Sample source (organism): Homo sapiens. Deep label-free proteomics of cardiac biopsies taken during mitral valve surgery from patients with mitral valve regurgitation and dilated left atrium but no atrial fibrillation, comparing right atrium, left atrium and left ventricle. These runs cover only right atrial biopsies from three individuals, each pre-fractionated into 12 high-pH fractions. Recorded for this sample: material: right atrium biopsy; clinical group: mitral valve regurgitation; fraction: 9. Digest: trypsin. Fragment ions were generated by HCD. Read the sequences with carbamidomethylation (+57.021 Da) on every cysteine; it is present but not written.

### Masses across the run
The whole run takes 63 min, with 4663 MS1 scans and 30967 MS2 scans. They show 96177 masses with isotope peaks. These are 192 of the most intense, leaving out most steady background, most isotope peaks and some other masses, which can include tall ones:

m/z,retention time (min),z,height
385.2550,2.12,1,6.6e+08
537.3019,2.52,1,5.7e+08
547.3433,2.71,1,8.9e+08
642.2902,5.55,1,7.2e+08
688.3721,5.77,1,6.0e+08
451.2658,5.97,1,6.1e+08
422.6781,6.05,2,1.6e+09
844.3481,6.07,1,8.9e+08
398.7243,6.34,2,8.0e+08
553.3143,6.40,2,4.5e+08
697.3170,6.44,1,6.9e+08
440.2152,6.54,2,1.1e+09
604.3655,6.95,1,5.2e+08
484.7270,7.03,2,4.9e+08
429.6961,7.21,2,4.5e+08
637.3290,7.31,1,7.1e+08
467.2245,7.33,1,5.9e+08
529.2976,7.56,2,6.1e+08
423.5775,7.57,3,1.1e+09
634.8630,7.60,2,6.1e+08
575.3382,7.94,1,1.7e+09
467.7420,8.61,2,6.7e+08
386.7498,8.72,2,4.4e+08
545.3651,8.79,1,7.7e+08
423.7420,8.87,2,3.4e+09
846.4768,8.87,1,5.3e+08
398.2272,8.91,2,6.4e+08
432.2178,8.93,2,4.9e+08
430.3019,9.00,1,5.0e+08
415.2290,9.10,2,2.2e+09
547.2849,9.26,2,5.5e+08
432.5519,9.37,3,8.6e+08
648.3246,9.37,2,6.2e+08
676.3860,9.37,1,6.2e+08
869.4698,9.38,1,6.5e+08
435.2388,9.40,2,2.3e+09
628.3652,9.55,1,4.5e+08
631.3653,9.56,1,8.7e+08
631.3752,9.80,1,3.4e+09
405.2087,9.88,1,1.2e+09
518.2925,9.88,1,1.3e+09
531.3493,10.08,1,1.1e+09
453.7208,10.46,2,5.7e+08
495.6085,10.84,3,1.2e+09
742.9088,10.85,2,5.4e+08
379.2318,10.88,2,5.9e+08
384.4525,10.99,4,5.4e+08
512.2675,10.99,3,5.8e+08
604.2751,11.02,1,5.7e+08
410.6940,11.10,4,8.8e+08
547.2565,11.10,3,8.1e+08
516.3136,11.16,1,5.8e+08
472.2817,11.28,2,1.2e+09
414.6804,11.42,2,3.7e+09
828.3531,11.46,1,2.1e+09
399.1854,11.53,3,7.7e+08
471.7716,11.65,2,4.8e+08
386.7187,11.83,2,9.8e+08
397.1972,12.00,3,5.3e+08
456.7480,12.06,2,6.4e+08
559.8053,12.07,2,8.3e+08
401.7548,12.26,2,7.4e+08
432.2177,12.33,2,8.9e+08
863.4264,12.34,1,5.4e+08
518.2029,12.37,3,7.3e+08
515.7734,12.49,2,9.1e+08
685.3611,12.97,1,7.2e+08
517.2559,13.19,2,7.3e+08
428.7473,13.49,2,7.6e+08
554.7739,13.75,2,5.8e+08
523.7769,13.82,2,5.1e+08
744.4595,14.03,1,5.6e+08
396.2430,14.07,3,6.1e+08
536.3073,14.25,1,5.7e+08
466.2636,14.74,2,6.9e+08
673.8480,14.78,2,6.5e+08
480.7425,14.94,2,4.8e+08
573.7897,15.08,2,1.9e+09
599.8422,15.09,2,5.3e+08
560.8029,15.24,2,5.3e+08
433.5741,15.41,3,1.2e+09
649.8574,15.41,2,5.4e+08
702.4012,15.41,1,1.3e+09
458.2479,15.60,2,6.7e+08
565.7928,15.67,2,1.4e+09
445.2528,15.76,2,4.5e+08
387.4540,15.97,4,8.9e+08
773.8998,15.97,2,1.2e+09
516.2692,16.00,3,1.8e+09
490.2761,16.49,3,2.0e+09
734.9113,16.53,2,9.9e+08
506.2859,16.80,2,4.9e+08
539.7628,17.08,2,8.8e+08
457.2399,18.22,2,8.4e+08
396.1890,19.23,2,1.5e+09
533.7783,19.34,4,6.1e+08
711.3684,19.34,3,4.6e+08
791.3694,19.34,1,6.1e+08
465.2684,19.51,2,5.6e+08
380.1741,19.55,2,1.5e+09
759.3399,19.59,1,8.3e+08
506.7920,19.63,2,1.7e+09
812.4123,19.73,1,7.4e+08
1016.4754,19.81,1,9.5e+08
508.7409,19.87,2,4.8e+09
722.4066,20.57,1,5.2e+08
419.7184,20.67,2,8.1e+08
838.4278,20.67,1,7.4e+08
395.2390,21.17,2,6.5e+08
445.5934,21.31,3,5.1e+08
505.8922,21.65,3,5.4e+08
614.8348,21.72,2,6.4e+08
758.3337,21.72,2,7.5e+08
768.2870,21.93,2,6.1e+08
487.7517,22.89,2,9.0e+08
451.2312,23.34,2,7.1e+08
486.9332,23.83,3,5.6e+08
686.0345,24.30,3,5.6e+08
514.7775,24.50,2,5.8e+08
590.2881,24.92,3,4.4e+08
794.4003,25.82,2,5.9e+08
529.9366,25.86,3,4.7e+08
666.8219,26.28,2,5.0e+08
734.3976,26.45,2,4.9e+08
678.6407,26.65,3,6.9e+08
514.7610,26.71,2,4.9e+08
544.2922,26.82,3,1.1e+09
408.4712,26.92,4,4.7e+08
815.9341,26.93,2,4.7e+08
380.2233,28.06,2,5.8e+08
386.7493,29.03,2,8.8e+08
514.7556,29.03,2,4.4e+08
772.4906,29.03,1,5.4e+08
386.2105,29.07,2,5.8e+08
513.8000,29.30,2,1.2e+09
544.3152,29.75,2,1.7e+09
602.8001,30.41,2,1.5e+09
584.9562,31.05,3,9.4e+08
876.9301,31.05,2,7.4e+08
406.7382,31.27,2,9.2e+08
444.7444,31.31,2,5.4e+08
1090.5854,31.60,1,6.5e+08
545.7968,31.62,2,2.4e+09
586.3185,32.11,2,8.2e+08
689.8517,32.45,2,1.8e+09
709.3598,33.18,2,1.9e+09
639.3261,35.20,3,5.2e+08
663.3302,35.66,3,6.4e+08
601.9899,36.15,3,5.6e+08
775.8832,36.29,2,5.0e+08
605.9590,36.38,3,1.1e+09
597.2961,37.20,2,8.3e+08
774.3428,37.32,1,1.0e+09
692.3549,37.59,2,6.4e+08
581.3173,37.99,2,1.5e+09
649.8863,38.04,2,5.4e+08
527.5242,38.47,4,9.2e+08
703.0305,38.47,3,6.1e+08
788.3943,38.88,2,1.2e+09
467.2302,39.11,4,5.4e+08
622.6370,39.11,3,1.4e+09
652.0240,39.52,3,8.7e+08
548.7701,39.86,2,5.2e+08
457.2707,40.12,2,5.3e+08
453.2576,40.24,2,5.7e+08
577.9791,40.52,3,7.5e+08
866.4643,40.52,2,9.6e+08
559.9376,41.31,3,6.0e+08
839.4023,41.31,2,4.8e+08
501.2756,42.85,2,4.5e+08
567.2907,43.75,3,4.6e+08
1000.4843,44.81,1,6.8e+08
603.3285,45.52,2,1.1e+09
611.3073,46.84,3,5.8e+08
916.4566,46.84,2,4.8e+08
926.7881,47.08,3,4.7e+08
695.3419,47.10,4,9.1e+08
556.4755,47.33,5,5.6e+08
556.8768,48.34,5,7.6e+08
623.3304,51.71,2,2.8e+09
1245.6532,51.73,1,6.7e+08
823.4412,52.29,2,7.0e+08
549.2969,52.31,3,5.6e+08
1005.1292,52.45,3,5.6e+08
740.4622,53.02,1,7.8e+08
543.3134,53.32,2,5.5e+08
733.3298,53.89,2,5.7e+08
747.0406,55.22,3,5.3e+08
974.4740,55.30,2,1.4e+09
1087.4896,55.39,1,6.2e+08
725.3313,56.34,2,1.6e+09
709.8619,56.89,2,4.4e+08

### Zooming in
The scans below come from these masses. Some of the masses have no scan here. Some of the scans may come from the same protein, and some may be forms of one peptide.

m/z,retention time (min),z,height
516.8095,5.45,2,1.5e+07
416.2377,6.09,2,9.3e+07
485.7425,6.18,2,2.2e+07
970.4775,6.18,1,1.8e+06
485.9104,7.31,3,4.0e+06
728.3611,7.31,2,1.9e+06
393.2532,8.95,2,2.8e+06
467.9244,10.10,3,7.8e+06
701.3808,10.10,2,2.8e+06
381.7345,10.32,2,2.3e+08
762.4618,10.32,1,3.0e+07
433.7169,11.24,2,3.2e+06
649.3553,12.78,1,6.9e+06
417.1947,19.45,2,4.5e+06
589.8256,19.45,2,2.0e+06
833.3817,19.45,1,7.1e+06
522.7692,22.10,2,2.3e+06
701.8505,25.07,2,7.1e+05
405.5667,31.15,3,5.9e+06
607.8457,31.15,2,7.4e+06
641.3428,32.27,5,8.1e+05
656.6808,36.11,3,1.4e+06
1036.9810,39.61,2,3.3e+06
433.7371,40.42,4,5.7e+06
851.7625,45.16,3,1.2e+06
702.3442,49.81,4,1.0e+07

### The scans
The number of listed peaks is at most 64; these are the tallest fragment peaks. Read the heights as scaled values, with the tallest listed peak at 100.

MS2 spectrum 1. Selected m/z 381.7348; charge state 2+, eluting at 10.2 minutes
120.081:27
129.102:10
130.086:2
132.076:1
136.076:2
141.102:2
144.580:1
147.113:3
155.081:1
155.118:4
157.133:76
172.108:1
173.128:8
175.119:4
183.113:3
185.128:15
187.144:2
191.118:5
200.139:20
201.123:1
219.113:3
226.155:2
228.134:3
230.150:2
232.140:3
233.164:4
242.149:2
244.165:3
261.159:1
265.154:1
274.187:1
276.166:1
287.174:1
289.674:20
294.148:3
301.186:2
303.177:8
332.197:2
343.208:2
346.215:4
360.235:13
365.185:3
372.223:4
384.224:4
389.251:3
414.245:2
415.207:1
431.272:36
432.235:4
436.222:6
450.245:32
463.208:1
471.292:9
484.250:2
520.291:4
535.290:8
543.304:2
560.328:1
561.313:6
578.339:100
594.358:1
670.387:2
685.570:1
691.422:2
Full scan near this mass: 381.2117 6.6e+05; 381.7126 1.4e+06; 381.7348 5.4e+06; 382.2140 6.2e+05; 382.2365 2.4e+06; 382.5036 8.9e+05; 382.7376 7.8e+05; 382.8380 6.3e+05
Peak annotations: 147.113 -> y1 +K, 360.235 -> y3 +GR, 431.272 -> y4 +A, 578.339 -> y5 +F, 289.674 -> y5^2+, 691.422 -> y6 +I, 346.215 -> y6^2+, 185.128 -> b2 +AI, 332.197 -> b3 +F, 129.102 -> y1-H2O, 130.086 -> y1-NH3, 343.208 -> y3-NH3, 414.245 -> y4-NH3, 561.313 -> y5-NH3, 157.133 -> a2, 191.118 -> int. FA-CO, 219.113 -> int. FA, 233.164 -> int. IF-CO, 261.159 -> int. IF, 432.235 -> int. FAGR, 120.081 -> immonium F
Ranking:
1. AIFAGRK (confidence 0.99)
Protein: Beta-enolase (ENO3, P13929)

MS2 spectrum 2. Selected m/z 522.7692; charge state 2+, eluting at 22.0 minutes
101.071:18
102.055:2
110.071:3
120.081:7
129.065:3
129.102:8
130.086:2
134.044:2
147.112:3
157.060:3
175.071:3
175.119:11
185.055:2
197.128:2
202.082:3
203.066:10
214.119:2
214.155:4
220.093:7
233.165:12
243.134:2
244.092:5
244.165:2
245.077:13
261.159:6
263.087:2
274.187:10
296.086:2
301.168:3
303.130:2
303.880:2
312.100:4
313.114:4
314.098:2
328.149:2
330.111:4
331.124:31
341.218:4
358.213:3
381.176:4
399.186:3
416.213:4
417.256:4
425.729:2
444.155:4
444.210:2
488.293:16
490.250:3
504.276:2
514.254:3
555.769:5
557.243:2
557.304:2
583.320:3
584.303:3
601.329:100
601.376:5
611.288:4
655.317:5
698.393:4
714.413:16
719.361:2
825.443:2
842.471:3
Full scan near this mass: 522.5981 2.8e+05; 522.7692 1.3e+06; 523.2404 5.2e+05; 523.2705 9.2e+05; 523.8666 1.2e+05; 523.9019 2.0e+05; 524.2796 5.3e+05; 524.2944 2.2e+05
Peak annotations: 175.119 -> y1 +R, 274.187 -> y2 +V, 504.276 -> y4 +TE, 601.329 -> y5 +P, 301.168 -> y5^2+, 714.413 -> y6 +I, 842.471 -> y7 +Q, 203.066 -> b2 +SN[Deamidated], 331.124 -> b3 +Q, 444.210 -> b4 +I, 583.320 -> y5-H2O, 584.303 -> y5-NH3, 825.443 -> y7-NH3, 185.055 -> b2-H2O, 313.114 -> b3-H2O, 314.098 -> b3-NH3, 175.071 -> a2, 303.130 -> a3, 416.213 -> a4, 514.254 -> p-NH3^2+, 244.092 -> int. N[Deamidated]Q, 328.149 -> int. PTE, 101.071 -> immonium Q, 102.055 -> immonium E
Ranking:
1. SN[Deamidated]QIPTEVR (confidence 0.95)
Protein: FUN14 domain-containing protein 2 (FUNDC2, Q9BWH2)

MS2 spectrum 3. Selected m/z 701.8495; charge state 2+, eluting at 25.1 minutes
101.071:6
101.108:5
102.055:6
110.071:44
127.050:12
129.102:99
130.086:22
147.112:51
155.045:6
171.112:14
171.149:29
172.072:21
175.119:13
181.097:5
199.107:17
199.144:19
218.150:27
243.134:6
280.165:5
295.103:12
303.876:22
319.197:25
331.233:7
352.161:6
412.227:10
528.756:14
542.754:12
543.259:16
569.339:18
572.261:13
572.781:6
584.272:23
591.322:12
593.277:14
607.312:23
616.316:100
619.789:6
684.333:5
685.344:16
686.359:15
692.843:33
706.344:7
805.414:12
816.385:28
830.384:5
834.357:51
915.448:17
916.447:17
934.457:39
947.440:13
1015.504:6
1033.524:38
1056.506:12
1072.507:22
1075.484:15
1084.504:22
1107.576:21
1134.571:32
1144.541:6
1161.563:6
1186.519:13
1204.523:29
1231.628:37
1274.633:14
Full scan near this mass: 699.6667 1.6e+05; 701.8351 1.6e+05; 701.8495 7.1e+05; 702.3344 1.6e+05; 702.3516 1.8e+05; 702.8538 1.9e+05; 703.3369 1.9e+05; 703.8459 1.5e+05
Peak annotations: 147.112 -> y1 +K, 218.150 -> y2 +A, 319.197 -> y3 +T, 569.339 -> y5 +LH, 706.344 -> y6 +D[Cation:Na], 805.414 -> y7 +V, 934.457 -> y8 +E, 1033.524 -> y9 +V, 1134.571 -> y10 +T, 1231.628 -> y11 +P, 616.316 -> y11^2+, 172.072 -> b2 +GN, 834.357 -> b8, 947.440 -> b9 +L, 1084.504 -> b10 +H, 542.754 -> b10^2+, 593.277 -> b11^2+ +T, 129.102 -> y1-H2O, 130.086 -> y1-NH3, 916.447 -> y8-H2O, 607.312 -> y11-H2O^2+, 155.045 -> b2-NH3, 352.161 -> b4-H2O, 584.272 -> b11-H2O^2+, 619.789 -> b12-H2O^2+, 1056.506 -> a10, 692.843 -> p-H2O^2+, 171.112 -> int. PT-CO, 181.097 -> int. PT-H2O, 199.107 -> int. PT, 101.108 -> immonium K, 102.055 -> immonium E, 110.071 -> immonium H, 543.259 -> b10^2+ isotope
Ranking:
1. GNPTVEVDLHTAK plus a sodium ion in place of a proton (+21.982 Da), site not determined (confidence 0.90)
Protein: Beta-enolase (ENO3, P13929)

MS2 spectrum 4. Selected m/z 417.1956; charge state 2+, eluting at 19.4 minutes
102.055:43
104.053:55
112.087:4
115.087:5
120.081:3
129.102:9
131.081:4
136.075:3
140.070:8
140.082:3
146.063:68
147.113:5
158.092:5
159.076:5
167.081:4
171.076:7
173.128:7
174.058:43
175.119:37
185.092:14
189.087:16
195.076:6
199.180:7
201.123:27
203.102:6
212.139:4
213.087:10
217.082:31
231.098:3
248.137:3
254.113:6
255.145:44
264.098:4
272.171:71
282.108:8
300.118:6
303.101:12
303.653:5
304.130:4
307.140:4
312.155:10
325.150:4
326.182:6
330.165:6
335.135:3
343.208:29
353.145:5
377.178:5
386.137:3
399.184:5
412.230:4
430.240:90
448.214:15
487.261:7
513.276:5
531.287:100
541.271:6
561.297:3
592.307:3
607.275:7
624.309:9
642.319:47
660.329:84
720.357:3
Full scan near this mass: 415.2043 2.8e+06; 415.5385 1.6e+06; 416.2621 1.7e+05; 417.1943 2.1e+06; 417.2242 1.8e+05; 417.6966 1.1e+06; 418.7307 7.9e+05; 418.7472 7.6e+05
Peak annotations: 175.119 -> y1 +R, 272.171 -> y2 +P, 343.208 -> y3 +A, 430.240 -> y4 +S, 531.287 -> y5 +T, 660.329 -> y6 +E, 174.058 -> b1 +[Acetyl]-M, 303.101 -> b2 +E, 158.092 -> y1-NH3, 255.145 -> y2-NH3, 326.182 -> y3-NH3, 412.230 -> y4-H2O, 513.276 -> y5-H2O, 642.319 -> y6-H2O, 386.137 -> b3-H2O, 146.063 -> a1, 131.081 -> int. SA-CO, 159.076 -> int. SA, 171.076 -> int. TS-H2O, 189.087 -> int. TS, 203.102 -> int. ET-CO, 213.087 -> int. ET-H2O, 231.098 -> int. ET, 102.055 -> immonium E, 104.053 -> immonium M, 112.087 -> immonium R-NH3
Ranking:
1. [Acetyl]-METSAPR (confidence 0.99)
Protein: FUN14 domain-containing protein 2 (FUNDC2, Q9BWH2)

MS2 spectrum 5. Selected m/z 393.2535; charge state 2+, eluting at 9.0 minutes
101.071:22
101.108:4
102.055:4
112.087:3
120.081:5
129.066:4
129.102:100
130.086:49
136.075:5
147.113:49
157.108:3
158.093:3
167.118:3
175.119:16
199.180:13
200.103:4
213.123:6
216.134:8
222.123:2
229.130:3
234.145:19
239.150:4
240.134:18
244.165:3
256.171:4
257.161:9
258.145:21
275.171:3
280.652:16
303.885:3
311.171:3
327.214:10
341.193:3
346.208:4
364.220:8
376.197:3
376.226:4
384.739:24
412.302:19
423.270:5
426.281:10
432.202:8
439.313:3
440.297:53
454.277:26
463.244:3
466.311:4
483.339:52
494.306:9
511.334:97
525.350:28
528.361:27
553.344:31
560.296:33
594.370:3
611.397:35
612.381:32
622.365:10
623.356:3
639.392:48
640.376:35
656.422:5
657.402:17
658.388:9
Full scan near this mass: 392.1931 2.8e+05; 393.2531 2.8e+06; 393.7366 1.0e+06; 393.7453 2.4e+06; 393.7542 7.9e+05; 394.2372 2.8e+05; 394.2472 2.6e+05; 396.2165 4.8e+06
Peak annotations: 147.113 -> y1 +K, 275.171 -> y2 +Q, 346.208 -> y3 +A, 327.214 -> b3 +RLG, 440.297 -> b4 +L, 511.334 -> b5 +A, 256.171 -> b5^2+, 639.392 -> b6 +Q, 129.102 -> y1-H2O, 130.086 -> y1-NH3, 257.161 -> y2-H2O, 258.145 -> y2-NH3, 423.270 -> b4-NH3, 494.306 -> b5-NH3, 622.365 -> b6-NH3, 412.302 -> a4, 483.339 -> a5, 611.397 -> a6, 384.739 -> p-NH3^2+, 101.071 -> immonium Q, 101.108 -> immonium K, 112.087 -> immonium R-NH3
Ranking:
1. RLGLAQK (confidence 0.98)
Protein: N-alpha-acetyltransferase 10 (NAA10, P41227) (or a close relative)

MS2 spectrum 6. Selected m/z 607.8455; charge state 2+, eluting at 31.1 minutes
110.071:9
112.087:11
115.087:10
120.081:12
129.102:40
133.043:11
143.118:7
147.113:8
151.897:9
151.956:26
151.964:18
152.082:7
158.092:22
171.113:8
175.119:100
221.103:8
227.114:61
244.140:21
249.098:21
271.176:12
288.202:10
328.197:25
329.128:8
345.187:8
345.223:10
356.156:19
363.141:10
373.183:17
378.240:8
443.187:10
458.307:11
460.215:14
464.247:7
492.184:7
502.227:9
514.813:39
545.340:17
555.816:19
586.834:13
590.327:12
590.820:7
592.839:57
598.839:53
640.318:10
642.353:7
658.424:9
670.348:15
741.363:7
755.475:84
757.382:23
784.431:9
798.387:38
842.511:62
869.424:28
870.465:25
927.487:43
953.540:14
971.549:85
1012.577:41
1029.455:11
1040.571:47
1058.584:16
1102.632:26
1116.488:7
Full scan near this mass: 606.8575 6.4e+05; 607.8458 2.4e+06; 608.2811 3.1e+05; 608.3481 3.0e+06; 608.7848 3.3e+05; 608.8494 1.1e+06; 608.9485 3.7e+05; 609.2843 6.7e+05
Peak annotations: 175.119 -> y1 +R, 288.202 -> y2 +L, 345.223 -> y3 +G, 458.307 -> y4 +L, 545.340 -> y5 +S, 658.424 -> y6 +L, 755.475 -> y7 +P, 378.240 -> y7^2+, 842.511 -> y8 +S, 971.549 -> y9 +E, 244.140 -> b2 +SR, 373.183 -> b3 +E, 460.215 -> b4 +S, 670.348 -> b6 +PL, 757.382 -> b7 +S, 870.465 -> b8 +L, 927.487 -> b9 +G, 464.247 -> b9^2+, 1040.571 -> b10 +L, 158.092 -> y1-NH3, 271.176 -> y2-NH3, 328.197 -> y3-NH3, 953.540 -> y9-H2O, 555.816 -> y10-NH3^2+, 227.114 -> b2-NH3, 356.156 -> b3-NH3, 443.187 -> b4-NH3, 345.187 -> a3, 642.353 -> a6, 1012.577 -> a10, 598.839 -> p-H2O^2+, 143.118 -> int. LG-CO, 171.113 -> int. LG, 112.087 -> immonium R-NH3
Ranking:
1. SRESPLSLGLR (confidence 0.99)
Protein: Striated muscle preferentially expressed protein kinase (SPEG, Q15772)

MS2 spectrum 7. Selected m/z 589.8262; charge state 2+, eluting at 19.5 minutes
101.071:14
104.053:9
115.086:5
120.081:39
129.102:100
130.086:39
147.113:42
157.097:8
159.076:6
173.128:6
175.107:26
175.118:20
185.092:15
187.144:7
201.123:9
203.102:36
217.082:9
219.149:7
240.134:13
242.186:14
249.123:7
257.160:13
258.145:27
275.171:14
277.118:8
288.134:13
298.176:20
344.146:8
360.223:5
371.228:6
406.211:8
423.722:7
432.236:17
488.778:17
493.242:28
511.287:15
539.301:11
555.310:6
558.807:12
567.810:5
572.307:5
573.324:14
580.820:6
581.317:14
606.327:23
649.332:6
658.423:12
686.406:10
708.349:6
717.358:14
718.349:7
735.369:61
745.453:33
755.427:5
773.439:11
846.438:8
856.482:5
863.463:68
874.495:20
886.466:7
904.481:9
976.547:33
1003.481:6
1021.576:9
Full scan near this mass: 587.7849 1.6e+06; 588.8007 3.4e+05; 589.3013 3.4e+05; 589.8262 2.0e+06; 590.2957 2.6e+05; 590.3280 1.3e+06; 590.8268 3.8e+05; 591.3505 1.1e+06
Peak annotations: 147.113 -> y1 +K, 275.171 -> y2 +Q, 406.211 -> y3 +M, 493.242 -> y4 +S, 606.327 -> y5 +I, 735.369 -> y6 +E, 863.463 -> y7 +K, 432.236 -> y7^2+, 976.547 -> y8 +I, 488.778 -> y8^2+, 539.301 -> y9^2+ +T, 203.102 -> b2 +TT, 573.324 -> b5 +IKE, 686.406 -> b6 +I, 773.439 -> b7 +S, 904.481 -> b8 +M, 129.102 -> y1-H2O, 130.086 -> y1-NH3, 257.160 -> y2-H2O, 258.145 -> y2-NH3, 717.358 -> y6-H2O, 718.349 -> y6-NH3, 846.438 -> y7-NH3, 423.722 -> y7-NH3^2+, 185.092 -> b2-H2O, 298.176 -> b3-H2O, 555.310 -> b5-H2O, 755.427 -> b7-H2O, 886.466 -> b8-H2O, 175.107 -> a2, 580.820 -> p-H2O^2+, 581.317 -> p-NH3^2+, 173.128 -> int. IS-CO, 201.123 -> int. IS, 242.186 -> int. IK, 371.228 -> int. IKE, 101.071 -> immonium Q, 104.053 -> immonium M
Ranking:
1. TTIKEISMQK (confidence 0.99)
Protein: Desmoplakin (DSP, P15924)

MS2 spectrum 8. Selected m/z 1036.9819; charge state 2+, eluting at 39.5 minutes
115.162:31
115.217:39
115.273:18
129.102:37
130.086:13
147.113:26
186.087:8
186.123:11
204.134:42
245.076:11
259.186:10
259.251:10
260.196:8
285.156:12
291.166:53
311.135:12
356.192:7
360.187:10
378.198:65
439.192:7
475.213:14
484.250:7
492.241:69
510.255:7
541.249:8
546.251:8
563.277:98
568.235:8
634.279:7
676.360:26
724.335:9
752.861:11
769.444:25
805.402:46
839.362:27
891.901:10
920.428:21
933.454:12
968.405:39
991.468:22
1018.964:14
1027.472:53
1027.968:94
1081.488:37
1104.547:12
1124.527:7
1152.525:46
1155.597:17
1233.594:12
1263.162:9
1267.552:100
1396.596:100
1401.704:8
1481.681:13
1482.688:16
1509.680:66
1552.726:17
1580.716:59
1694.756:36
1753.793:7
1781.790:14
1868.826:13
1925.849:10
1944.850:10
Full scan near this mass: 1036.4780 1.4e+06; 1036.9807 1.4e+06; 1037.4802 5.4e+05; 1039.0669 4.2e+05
Peak annotations: nothing assigned
Ranking: no confident match

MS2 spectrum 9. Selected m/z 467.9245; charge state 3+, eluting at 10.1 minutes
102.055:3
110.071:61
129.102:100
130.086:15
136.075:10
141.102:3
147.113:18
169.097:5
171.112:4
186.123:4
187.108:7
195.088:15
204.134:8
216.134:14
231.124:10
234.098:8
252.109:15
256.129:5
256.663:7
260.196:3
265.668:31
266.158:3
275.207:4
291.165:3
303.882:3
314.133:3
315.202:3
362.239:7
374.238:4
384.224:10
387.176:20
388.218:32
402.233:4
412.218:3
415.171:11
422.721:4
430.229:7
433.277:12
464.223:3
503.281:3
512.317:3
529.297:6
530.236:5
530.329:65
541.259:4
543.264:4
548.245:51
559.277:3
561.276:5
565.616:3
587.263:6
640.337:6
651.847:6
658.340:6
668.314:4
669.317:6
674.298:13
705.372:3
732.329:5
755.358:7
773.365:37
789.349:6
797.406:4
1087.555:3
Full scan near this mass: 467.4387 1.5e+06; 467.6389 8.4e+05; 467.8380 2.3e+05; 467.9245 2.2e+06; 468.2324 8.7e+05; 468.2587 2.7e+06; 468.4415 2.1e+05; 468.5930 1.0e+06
Peak annotations: 147.113 -> y1 +K, 275.207 -> y2 +K, 362.239 -> y3 +S, 433.277 -> y4 +A, 530.329 -> y5 +P, 265.668 -> y5^2+, 1087.555 -> y10, 651.847 -> y12^2+ +SK, 187.108 -> b2 +VS, 315.202 -> b3 +K, 430.229 -> b4 +D, 529.297 -> b5 +V, 658.340 -> b6 +E, 773.365 -> b7 +D, 129.102 -> y1-H2O, 130.086 -> y1-NH3, 512.317 -> y5-H2O, 256.663 -> y5-H2O^2+, 169.097 -> b2-H2O, 412.218 -> b4-H2O, 755.358 -> b7-H2O, 402.233 -> a4, 256.129 -> int. PAS, 384.224 -> int. PASK, 102.055 -> immonium E
Ranking:
1. VSKDVEDVPASKK (confidence 0.99)
Protein: Triadin (TRDN, Q13061)

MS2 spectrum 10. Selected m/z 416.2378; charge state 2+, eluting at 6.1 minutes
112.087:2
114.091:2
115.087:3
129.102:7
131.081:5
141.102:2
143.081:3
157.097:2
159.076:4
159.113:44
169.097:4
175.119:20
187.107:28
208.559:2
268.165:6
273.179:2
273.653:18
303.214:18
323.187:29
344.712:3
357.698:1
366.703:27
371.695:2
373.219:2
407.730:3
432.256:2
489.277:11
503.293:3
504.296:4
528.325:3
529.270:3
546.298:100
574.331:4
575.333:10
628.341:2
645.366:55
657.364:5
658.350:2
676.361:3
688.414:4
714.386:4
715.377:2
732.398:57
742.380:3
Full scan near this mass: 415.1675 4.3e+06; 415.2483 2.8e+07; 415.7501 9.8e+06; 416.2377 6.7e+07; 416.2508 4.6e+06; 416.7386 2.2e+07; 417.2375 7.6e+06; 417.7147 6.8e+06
Peak annotations: 175.119 -> y1 +R, 303.214 -> y2 +K, 432.256 -> y3 +E, 489.277 -> y4 +G, 546.298 -> y5 +G, 273.653 -> y5^2+, 645.366 -> y6 +V, 323.187 -> y6^2+, 732.398 -> y7 +S, 366.703 -> y7^2+, 187.107 -> b2 +VS, 628.341 -> y6-NH3, 714.386 -> y7-H2O, 715.377 -> y7-NH3, 357.698 -> y7-H2O^2+, 169.097 -> b2-H2O, 268.165 -> b3-H2O, 159.113 -> a2, 129.102 -> int. VG-CO, 157.097 -> int. VG, 112.087 -> immonium R-NH3
Ranking:
1. VSVGGEKR (confidence 0.99)
Protein: Complement factor B (CFB, P00751)

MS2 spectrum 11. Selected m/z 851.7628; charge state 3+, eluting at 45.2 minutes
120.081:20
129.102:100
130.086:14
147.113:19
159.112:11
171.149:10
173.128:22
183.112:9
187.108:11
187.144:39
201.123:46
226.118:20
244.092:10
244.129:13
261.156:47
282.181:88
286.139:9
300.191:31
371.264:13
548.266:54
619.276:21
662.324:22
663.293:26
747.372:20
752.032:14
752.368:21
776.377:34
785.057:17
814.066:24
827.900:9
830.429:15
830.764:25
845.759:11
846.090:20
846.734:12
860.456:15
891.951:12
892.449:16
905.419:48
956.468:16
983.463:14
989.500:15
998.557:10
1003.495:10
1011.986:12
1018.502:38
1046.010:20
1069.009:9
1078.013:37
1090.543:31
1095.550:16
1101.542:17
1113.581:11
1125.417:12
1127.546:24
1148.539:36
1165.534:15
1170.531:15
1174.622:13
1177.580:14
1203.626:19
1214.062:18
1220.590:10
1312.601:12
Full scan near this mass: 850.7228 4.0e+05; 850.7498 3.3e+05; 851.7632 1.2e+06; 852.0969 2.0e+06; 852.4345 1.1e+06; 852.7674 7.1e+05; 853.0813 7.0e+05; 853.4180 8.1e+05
Peak annotations: 147.113 -> y1 +K, 261.156 -> y2 +N, 548.266 -> y5 +GTE, 663.293 -> y6 +D, 776.377 -> y7 +L, 905.419 -> y8 +E, 1018.502 -> y9 +I, 1165.534 -> y10 +M[Oxidation], 1312.601 -> y11 +F, 827.900 -> y14^2+ +VDK, 891.951 -> y15^2+ +K, 956.468 -> y16^2+ +E, 1078.013 -> y18^2+ +DQ, 1127.546 -> y19^2+ +V, 752.032 -> y19^3+, 785.057 -> y20^3+ +V, 1220.590 -> y21^2+ +S, 814.066 -> y21^3+, 201.123 -> b2 +LS, 300.191 -> b3 +V, 998.557 -> b9, 1113.581 -> b10 +D, 129.102 -> y1-H2O, 130.086 -> y1-NH3, 244.129 -> y2-NH3, 1101.542 -> y10-CH4SO, 1011.986 -> y17-NH3^2+, 1046.010 -> y18-CH4SO^2+, 1069.009 -> y18-H2O^2+, 1095.550 -> y19-CH4SO^2+, 183.112 -> b2-H2O, 282.181 -> b3-H2O, 173.128 -> a2, 830.429 -> p-CH4SO^3+, 845.759 -> p-H2O^3+, 846.090 -> p-NH3^3+, 159.112 -> int. SV-CO, 187.108 -> int. SV, 244.092 -> int. DQ, 286.139 -> int. LDG, 120.081 -> immonium F, 752.368 -> y19^3+ isotope, 830.764 -> p-CH4SO^3+ isotope, 892.449 -> y15^2+ isotope
Ranking:
1. LSVVDQEKVDKFM[Oxidation]IELDGTENK (confidence 0.99)
Protein: Beta-enolase (ENO3, P13929)

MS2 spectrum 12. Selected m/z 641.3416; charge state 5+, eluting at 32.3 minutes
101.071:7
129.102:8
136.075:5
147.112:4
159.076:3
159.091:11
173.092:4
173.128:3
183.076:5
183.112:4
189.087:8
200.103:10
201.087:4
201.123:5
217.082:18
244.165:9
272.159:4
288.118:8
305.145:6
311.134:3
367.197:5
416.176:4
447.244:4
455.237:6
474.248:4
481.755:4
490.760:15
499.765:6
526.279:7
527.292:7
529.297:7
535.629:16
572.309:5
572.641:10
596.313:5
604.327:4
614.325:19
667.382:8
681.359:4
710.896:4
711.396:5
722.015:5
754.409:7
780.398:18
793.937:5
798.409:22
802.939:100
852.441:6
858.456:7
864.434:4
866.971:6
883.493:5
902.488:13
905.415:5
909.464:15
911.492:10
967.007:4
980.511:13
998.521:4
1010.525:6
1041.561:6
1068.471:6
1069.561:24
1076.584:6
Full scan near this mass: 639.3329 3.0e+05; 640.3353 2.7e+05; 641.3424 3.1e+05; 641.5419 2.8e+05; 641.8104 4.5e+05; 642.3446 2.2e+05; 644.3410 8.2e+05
Peak annotations: 147.112 -> y1 +K, 244.165 -> y2 +P, 529.297 -> y5 +PST, 667.382 -> y13^2+, 710.896 -> y14^2+ +S, 754.409 -> y15^2+ +S, 802.939 -> y16^2+ +P, 535.629 -> y16^3+, 866.971 -> y17^2+ +Q, 902.488 -> y18^2+ +A, 967.007 -> y19^2+ +E, 1010.525 -> y20^2+ +S, 527.292 -> b4, 614.325 -> b5 +S, 798.409 -> b7 +PS, 911.492 -> b8 +L, 998.521 -> b9 +S, 499.765 -> b9^2+, 1069.561 -> b10 +A, 129.102 -> y1-H2O, 793.937 -> y16-H2O^2+, 858.456 -> y17-NH3^2+, 596.313 -> b5-H2O, 780.398 -> b7-H2O, 447.244 -> b8-H2O^2+, 980.511 -> b9-H2O, 490.760 -> b9-H2O^2+, 526.279 -> b10-H2O^2+, 883.493 -> a8, 1041.561 -> a10, 159.076 -> int. SA, 173.092 -> int. EA-CO, 173.128 -> int. SL-CO, 183.076 -> int. EA-H2O, 183.112 -> int. SL-H2O, 189.087 -> int. ST, 200.103 -> int. AQ, 201.087 -> int. EA, 201.123 -> int. SL, 217.082 -> int. ES, 272.159 -> int. LSA, 288.118 -> int. SEA, 416.176 -> int. SEAQ, 101.071 -> immonium Q, 711.396 -> y14^2+ isotope
Ranking:
1. RLQESPSLSALSEAQPSSPARPSAPKPSTPK via the M+1 peak (confidence 0.99)
Protein: Striated muscle preferentially expressed protein kinase (SPEG, Q15772)

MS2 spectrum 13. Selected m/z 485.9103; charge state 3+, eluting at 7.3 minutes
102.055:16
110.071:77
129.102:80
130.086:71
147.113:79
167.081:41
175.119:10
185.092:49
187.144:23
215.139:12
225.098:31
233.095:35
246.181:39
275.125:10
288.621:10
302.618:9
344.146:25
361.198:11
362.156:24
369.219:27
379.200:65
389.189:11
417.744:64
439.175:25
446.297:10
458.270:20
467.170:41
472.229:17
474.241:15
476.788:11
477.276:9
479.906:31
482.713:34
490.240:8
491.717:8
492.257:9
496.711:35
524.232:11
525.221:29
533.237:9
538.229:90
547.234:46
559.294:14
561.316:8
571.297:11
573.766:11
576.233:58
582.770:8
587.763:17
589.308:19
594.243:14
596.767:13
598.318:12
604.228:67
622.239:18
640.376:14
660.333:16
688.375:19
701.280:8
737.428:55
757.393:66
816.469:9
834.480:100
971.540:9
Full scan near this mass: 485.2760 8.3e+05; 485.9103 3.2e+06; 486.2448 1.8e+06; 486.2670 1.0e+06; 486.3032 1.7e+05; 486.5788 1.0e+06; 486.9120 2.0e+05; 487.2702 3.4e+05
Peak annotations: 147.113 -> y1 +K, 246.181 -> y2 +V, 446.297 -> y4 +TV, 640.376 -> y6 +GH, 737.428 -> y7 +P, 369.219 -> y7^2+, 834.480 -> y8 +P, 417.744 -> y8^2+, 971.540 -> y9 +H, 598.318 -> y11^2+ +SH, 622.239 -> b5, 129.102 -> y1-H2O, 130.086 -> y1-NH3, 215.139 -> y4-NH3^2+, 816.469 -> y8-H2O, 589.308 -> y11-H2O^2+, 467.170 -> b4-H2O, 604.228 -> b5-H2O, 302.618 -> b5-H2O^2+, 701.280 -> b6-H2O, 496.711 -> b9-H2O^2+, 547.234 -> b10-H2O^2+, 596.767 -> b11-H2O^2+, 102.055 -> a1, 233.095 -> a2, 594.243 -> a5, 479.906 -> p-H2O^3+, 225.098 -> int. SH, 275.125 -> int. HH, 344.146 -> int. SHH-H2O, 362.156 -> int. SHH, 389.189 -> int. HPPG, 490.240 -> int. PPGHT, 492.257 -> int. PGHTV, 110.071 -> immonium H
Ranking:
1. EMSHHPPGHTVVK (confidence 0.99)
Protein: Sarcoplasmic reticulum histidine-rich calcium-binding protein (HRC, P23327)

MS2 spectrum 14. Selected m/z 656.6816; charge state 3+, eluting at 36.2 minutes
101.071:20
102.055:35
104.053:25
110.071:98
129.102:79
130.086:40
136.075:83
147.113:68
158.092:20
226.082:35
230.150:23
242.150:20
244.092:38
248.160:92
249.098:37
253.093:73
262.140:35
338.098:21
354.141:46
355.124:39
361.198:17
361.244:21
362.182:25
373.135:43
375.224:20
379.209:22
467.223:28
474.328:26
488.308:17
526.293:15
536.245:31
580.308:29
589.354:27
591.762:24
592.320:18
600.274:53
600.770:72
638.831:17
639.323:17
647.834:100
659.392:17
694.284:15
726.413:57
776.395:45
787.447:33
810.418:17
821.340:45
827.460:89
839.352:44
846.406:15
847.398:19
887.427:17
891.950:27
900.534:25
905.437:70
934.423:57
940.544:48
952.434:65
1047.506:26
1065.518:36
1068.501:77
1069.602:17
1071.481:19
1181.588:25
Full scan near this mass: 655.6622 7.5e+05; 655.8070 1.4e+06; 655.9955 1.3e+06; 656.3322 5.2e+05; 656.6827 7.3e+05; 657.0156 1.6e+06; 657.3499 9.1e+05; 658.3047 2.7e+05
Peak annotations: 147.113 -> y1 +K, 262.140 -> y2 +D, 375.224 -> y3 +I, 488.308 -> y4 +L, 776.395 -> y6 +CQ, 905.437 -> y7 +E, 1068.501 -> y8 +Y, 1181.588 -> y9 +L, 129.102 -> b2^2+ +KK, 659.392 -> b6, 787.447 -> b7 +Q, 900.534 -> b8 +L, 130.086 -> y1-NH3, 887.427 -> y7-H2O, 101.071 -> immonium Q, 102.055 -> immonium E, 104.053 -> immonium M, 136.075 -> immonium Y
Ranking:
1. KKVTAMQLYECQLIDK (confidence 0.99)
Protein: Desmoplakin (DSP, P15924)

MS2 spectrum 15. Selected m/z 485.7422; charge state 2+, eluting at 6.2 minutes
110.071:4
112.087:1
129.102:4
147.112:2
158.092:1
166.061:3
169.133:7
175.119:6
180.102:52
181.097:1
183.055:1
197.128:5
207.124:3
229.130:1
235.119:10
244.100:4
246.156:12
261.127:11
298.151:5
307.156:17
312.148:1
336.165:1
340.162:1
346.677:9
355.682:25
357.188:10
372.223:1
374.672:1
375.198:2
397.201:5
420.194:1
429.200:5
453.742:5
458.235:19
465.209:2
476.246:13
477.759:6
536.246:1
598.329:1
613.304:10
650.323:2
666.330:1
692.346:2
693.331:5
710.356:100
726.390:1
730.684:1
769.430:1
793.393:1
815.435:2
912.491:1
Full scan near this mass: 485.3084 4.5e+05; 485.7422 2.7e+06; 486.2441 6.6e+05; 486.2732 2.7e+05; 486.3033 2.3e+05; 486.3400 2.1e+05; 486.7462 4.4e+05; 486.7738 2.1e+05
Peak annotations: 175.119 -> y1 +R, 246.156 -> y2 +A, 375.198 -> y3 +E, 476.246 -> y4 +T, 613.304 -> y5 +H, 307.156 -> y5^2+, 710.356 -> y6 +P, 355.682 -> y6^2+, 429.200 -> y7^2+ +M[Oxidation], 261.127 -> b2 +IM[Oxidation], 158.092 -> y1-NH3, 229.130 -> y2-NH3, 357.188 -> y3-H2O, 458.235 -> y4-H2O, 298.151 -> y5-H2O^2+, 692.346 -> y6-H2O, 693.331 -> y6-NH3, 346.677 -> y6-H2O^2+, 793.393 -> y7-CH4SO, 397.201 -> y7-CH4SO^2+, 420.194 -> y7-H2O^2+, 197.128 -> b2-CH4SO, 453.742 -> p-CH4SO^2+, 207.124 -> int. PH-CO, 235.119 -> int. PH, 336.165 -> int. PHT, 465.209 -> int. PHTE, 536.246 -> int. PHTEA, 110.071 -> immonium H, 112.087 -> immonium R-NH3
Ranking:
1. IM[Oxidation]PHTEAR (confidence 0.99)
Protein: Medium-chain acyl-CoA ligase ACSF2, mitochondrial (ACSF2, Q96CM8)

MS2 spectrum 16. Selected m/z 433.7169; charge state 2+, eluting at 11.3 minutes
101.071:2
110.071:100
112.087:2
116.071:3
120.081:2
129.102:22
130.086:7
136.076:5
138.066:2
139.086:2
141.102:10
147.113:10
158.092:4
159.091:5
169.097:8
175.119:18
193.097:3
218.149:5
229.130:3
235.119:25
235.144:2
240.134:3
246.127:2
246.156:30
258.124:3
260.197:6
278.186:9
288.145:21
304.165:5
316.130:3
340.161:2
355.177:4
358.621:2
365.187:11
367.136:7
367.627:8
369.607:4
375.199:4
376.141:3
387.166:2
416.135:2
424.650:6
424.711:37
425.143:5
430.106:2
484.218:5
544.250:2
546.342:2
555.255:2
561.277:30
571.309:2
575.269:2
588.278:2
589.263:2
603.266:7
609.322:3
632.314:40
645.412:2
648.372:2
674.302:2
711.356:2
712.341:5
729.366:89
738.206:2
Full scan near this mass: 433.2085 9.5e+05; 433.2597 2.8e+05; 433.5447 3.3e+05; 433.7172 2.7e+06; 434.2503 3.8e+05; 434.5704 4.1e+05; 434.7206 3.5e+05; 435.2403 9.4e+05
Peak annotations: 175.119 -> y1 +R, 246.156 -> y2 +A, 375.199 -> y3 +E, 561.277 -> y4 +W, 632.314 -> y5 +A, 729.366 -> y6 +P, 365.187 -> y6^2+, 235.119 -> b2 +HP, 158.092 -> y1-NH3, 229.130 -> y2-NH3, 544.250 -> y4-NH3, 711.356 -> y6-H2O, 712.341 -> y6-NH3, 288.145 -> b3-H2O, 603.266 -> b5-H2O, 674.302 -> b6-H2O, 424.711 -> p-H2O^2+, 141.102 -> int. PA-CO, 169.097 -> int. PA, 258.124 -> int. AW, 316.130 -> int. WE, 355.177 -> int. PAW, 387.166 -> int. AWE, 484.218 -> int. PAWE, 555.255 -> int. PAWEA, 110.071 -> immonium H, 112.087 -> immonium R-NH3, 159.091 -> immonium W
Ranking:
1. HPAWEAR (confidence 0.99)
Protein: Striated muscle preferentially expressed protein kinase (SPEG, Q15772)

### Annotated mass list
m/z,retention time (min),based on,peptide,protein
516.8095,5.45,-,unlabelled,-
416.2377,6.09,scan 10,VSVGGEKR,CFB
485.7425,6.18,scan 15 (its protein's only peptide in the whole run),IM[Oxidation]PHTEAR,ACSF2 (rests on one peptide)
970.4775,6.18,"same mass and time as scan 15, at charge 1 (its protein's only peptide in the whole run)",IM[Oxidation]PHTEAR,ACSF2 (rests on one peptide)
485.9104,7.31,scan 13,EMSHHPPGHTVVK,HRC
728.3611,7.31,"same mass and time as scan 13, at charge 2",EMSHHPPGHTVVK,HRC
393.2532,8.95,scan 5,RLGLAQK,NAA10 (or a close relative)
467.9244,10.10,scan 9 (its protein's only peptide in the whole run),VSKDVEDVPASKK,TRDN (rests on one peptide)
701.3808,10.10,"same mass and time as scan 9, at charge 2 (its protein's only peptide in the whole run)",VSKDVEDVPASKK,TRDN (rests on one peptide)
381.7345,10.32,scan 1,AIFAGRK,ENO3
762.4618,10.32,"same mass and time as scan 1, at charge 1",AIFAGRK,ENO3
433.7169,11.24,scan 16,HPAWEAR,SPEG
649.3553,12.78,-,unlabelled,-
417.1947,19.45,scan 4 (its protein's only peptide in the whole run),[Acetyl]-METSAPR,FUNDC2 (rests on one peptide)
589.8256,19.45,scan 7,TTIKEISMQK,DSP
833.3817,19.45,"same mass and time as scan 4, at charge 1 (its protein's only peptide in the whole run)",[Acetyl]-METSAPR,FUNDC2 (rests on one peptide)
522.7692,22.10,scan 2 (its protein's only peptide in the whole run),SN[Deamidated]QIPTEVR,FUNDC2 (rests on one peptide)
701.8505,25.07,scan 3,"GNPTVEVDLHTAK and a sodium ion in place of a proton (+21.982 Da), position not fixed by the fragments",ENO3
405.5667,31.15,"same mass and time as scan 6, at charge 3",SRESPLSLGLR,SPEG
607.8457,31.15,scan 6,SRESPLSLGLR,SPEG
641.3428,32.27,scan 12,RLQESPSLSALSEAQPSSPARPSAPKPSTPK via the M+1 peak,SPEG
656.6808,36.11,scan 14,KKVTAMQLYECQLIDK,DSP
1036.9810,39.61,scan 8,unlabelled,-
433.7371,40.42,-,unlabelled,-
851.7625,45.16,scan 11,LSVVDQEKVDKFM[Oxidation]IELDGTENK,ENO3
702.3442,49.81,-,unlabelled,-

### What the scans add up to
- Scans 1, 3 and 11: 3 peptides of Beta-enolase (ENO3, P13929). These scans cover residues 16-28, 82-103 and 421-427 of its 434 residues.
- Scans 2 and 4: 2 peptides of FUN14 domain-containing protein 2 (FUNDC2, Q9BWH2). These scans cover residues 1-7 and 151-159 of its 189 residues.
- Scans 6, 12 and 16: 3 peptides of Striated muscle preferentially expressed protein kinase (SPEG, Q15772). These scans cover residues 2160-2190, 2340-2350 and 2426-2432 of its 3267 residues.
- Scans 7 and 14: 2 peptides of Desmoplakin (DSP, P15924). These scans cover residues 1219-1228 and 1973-1988 of its 2871 residues.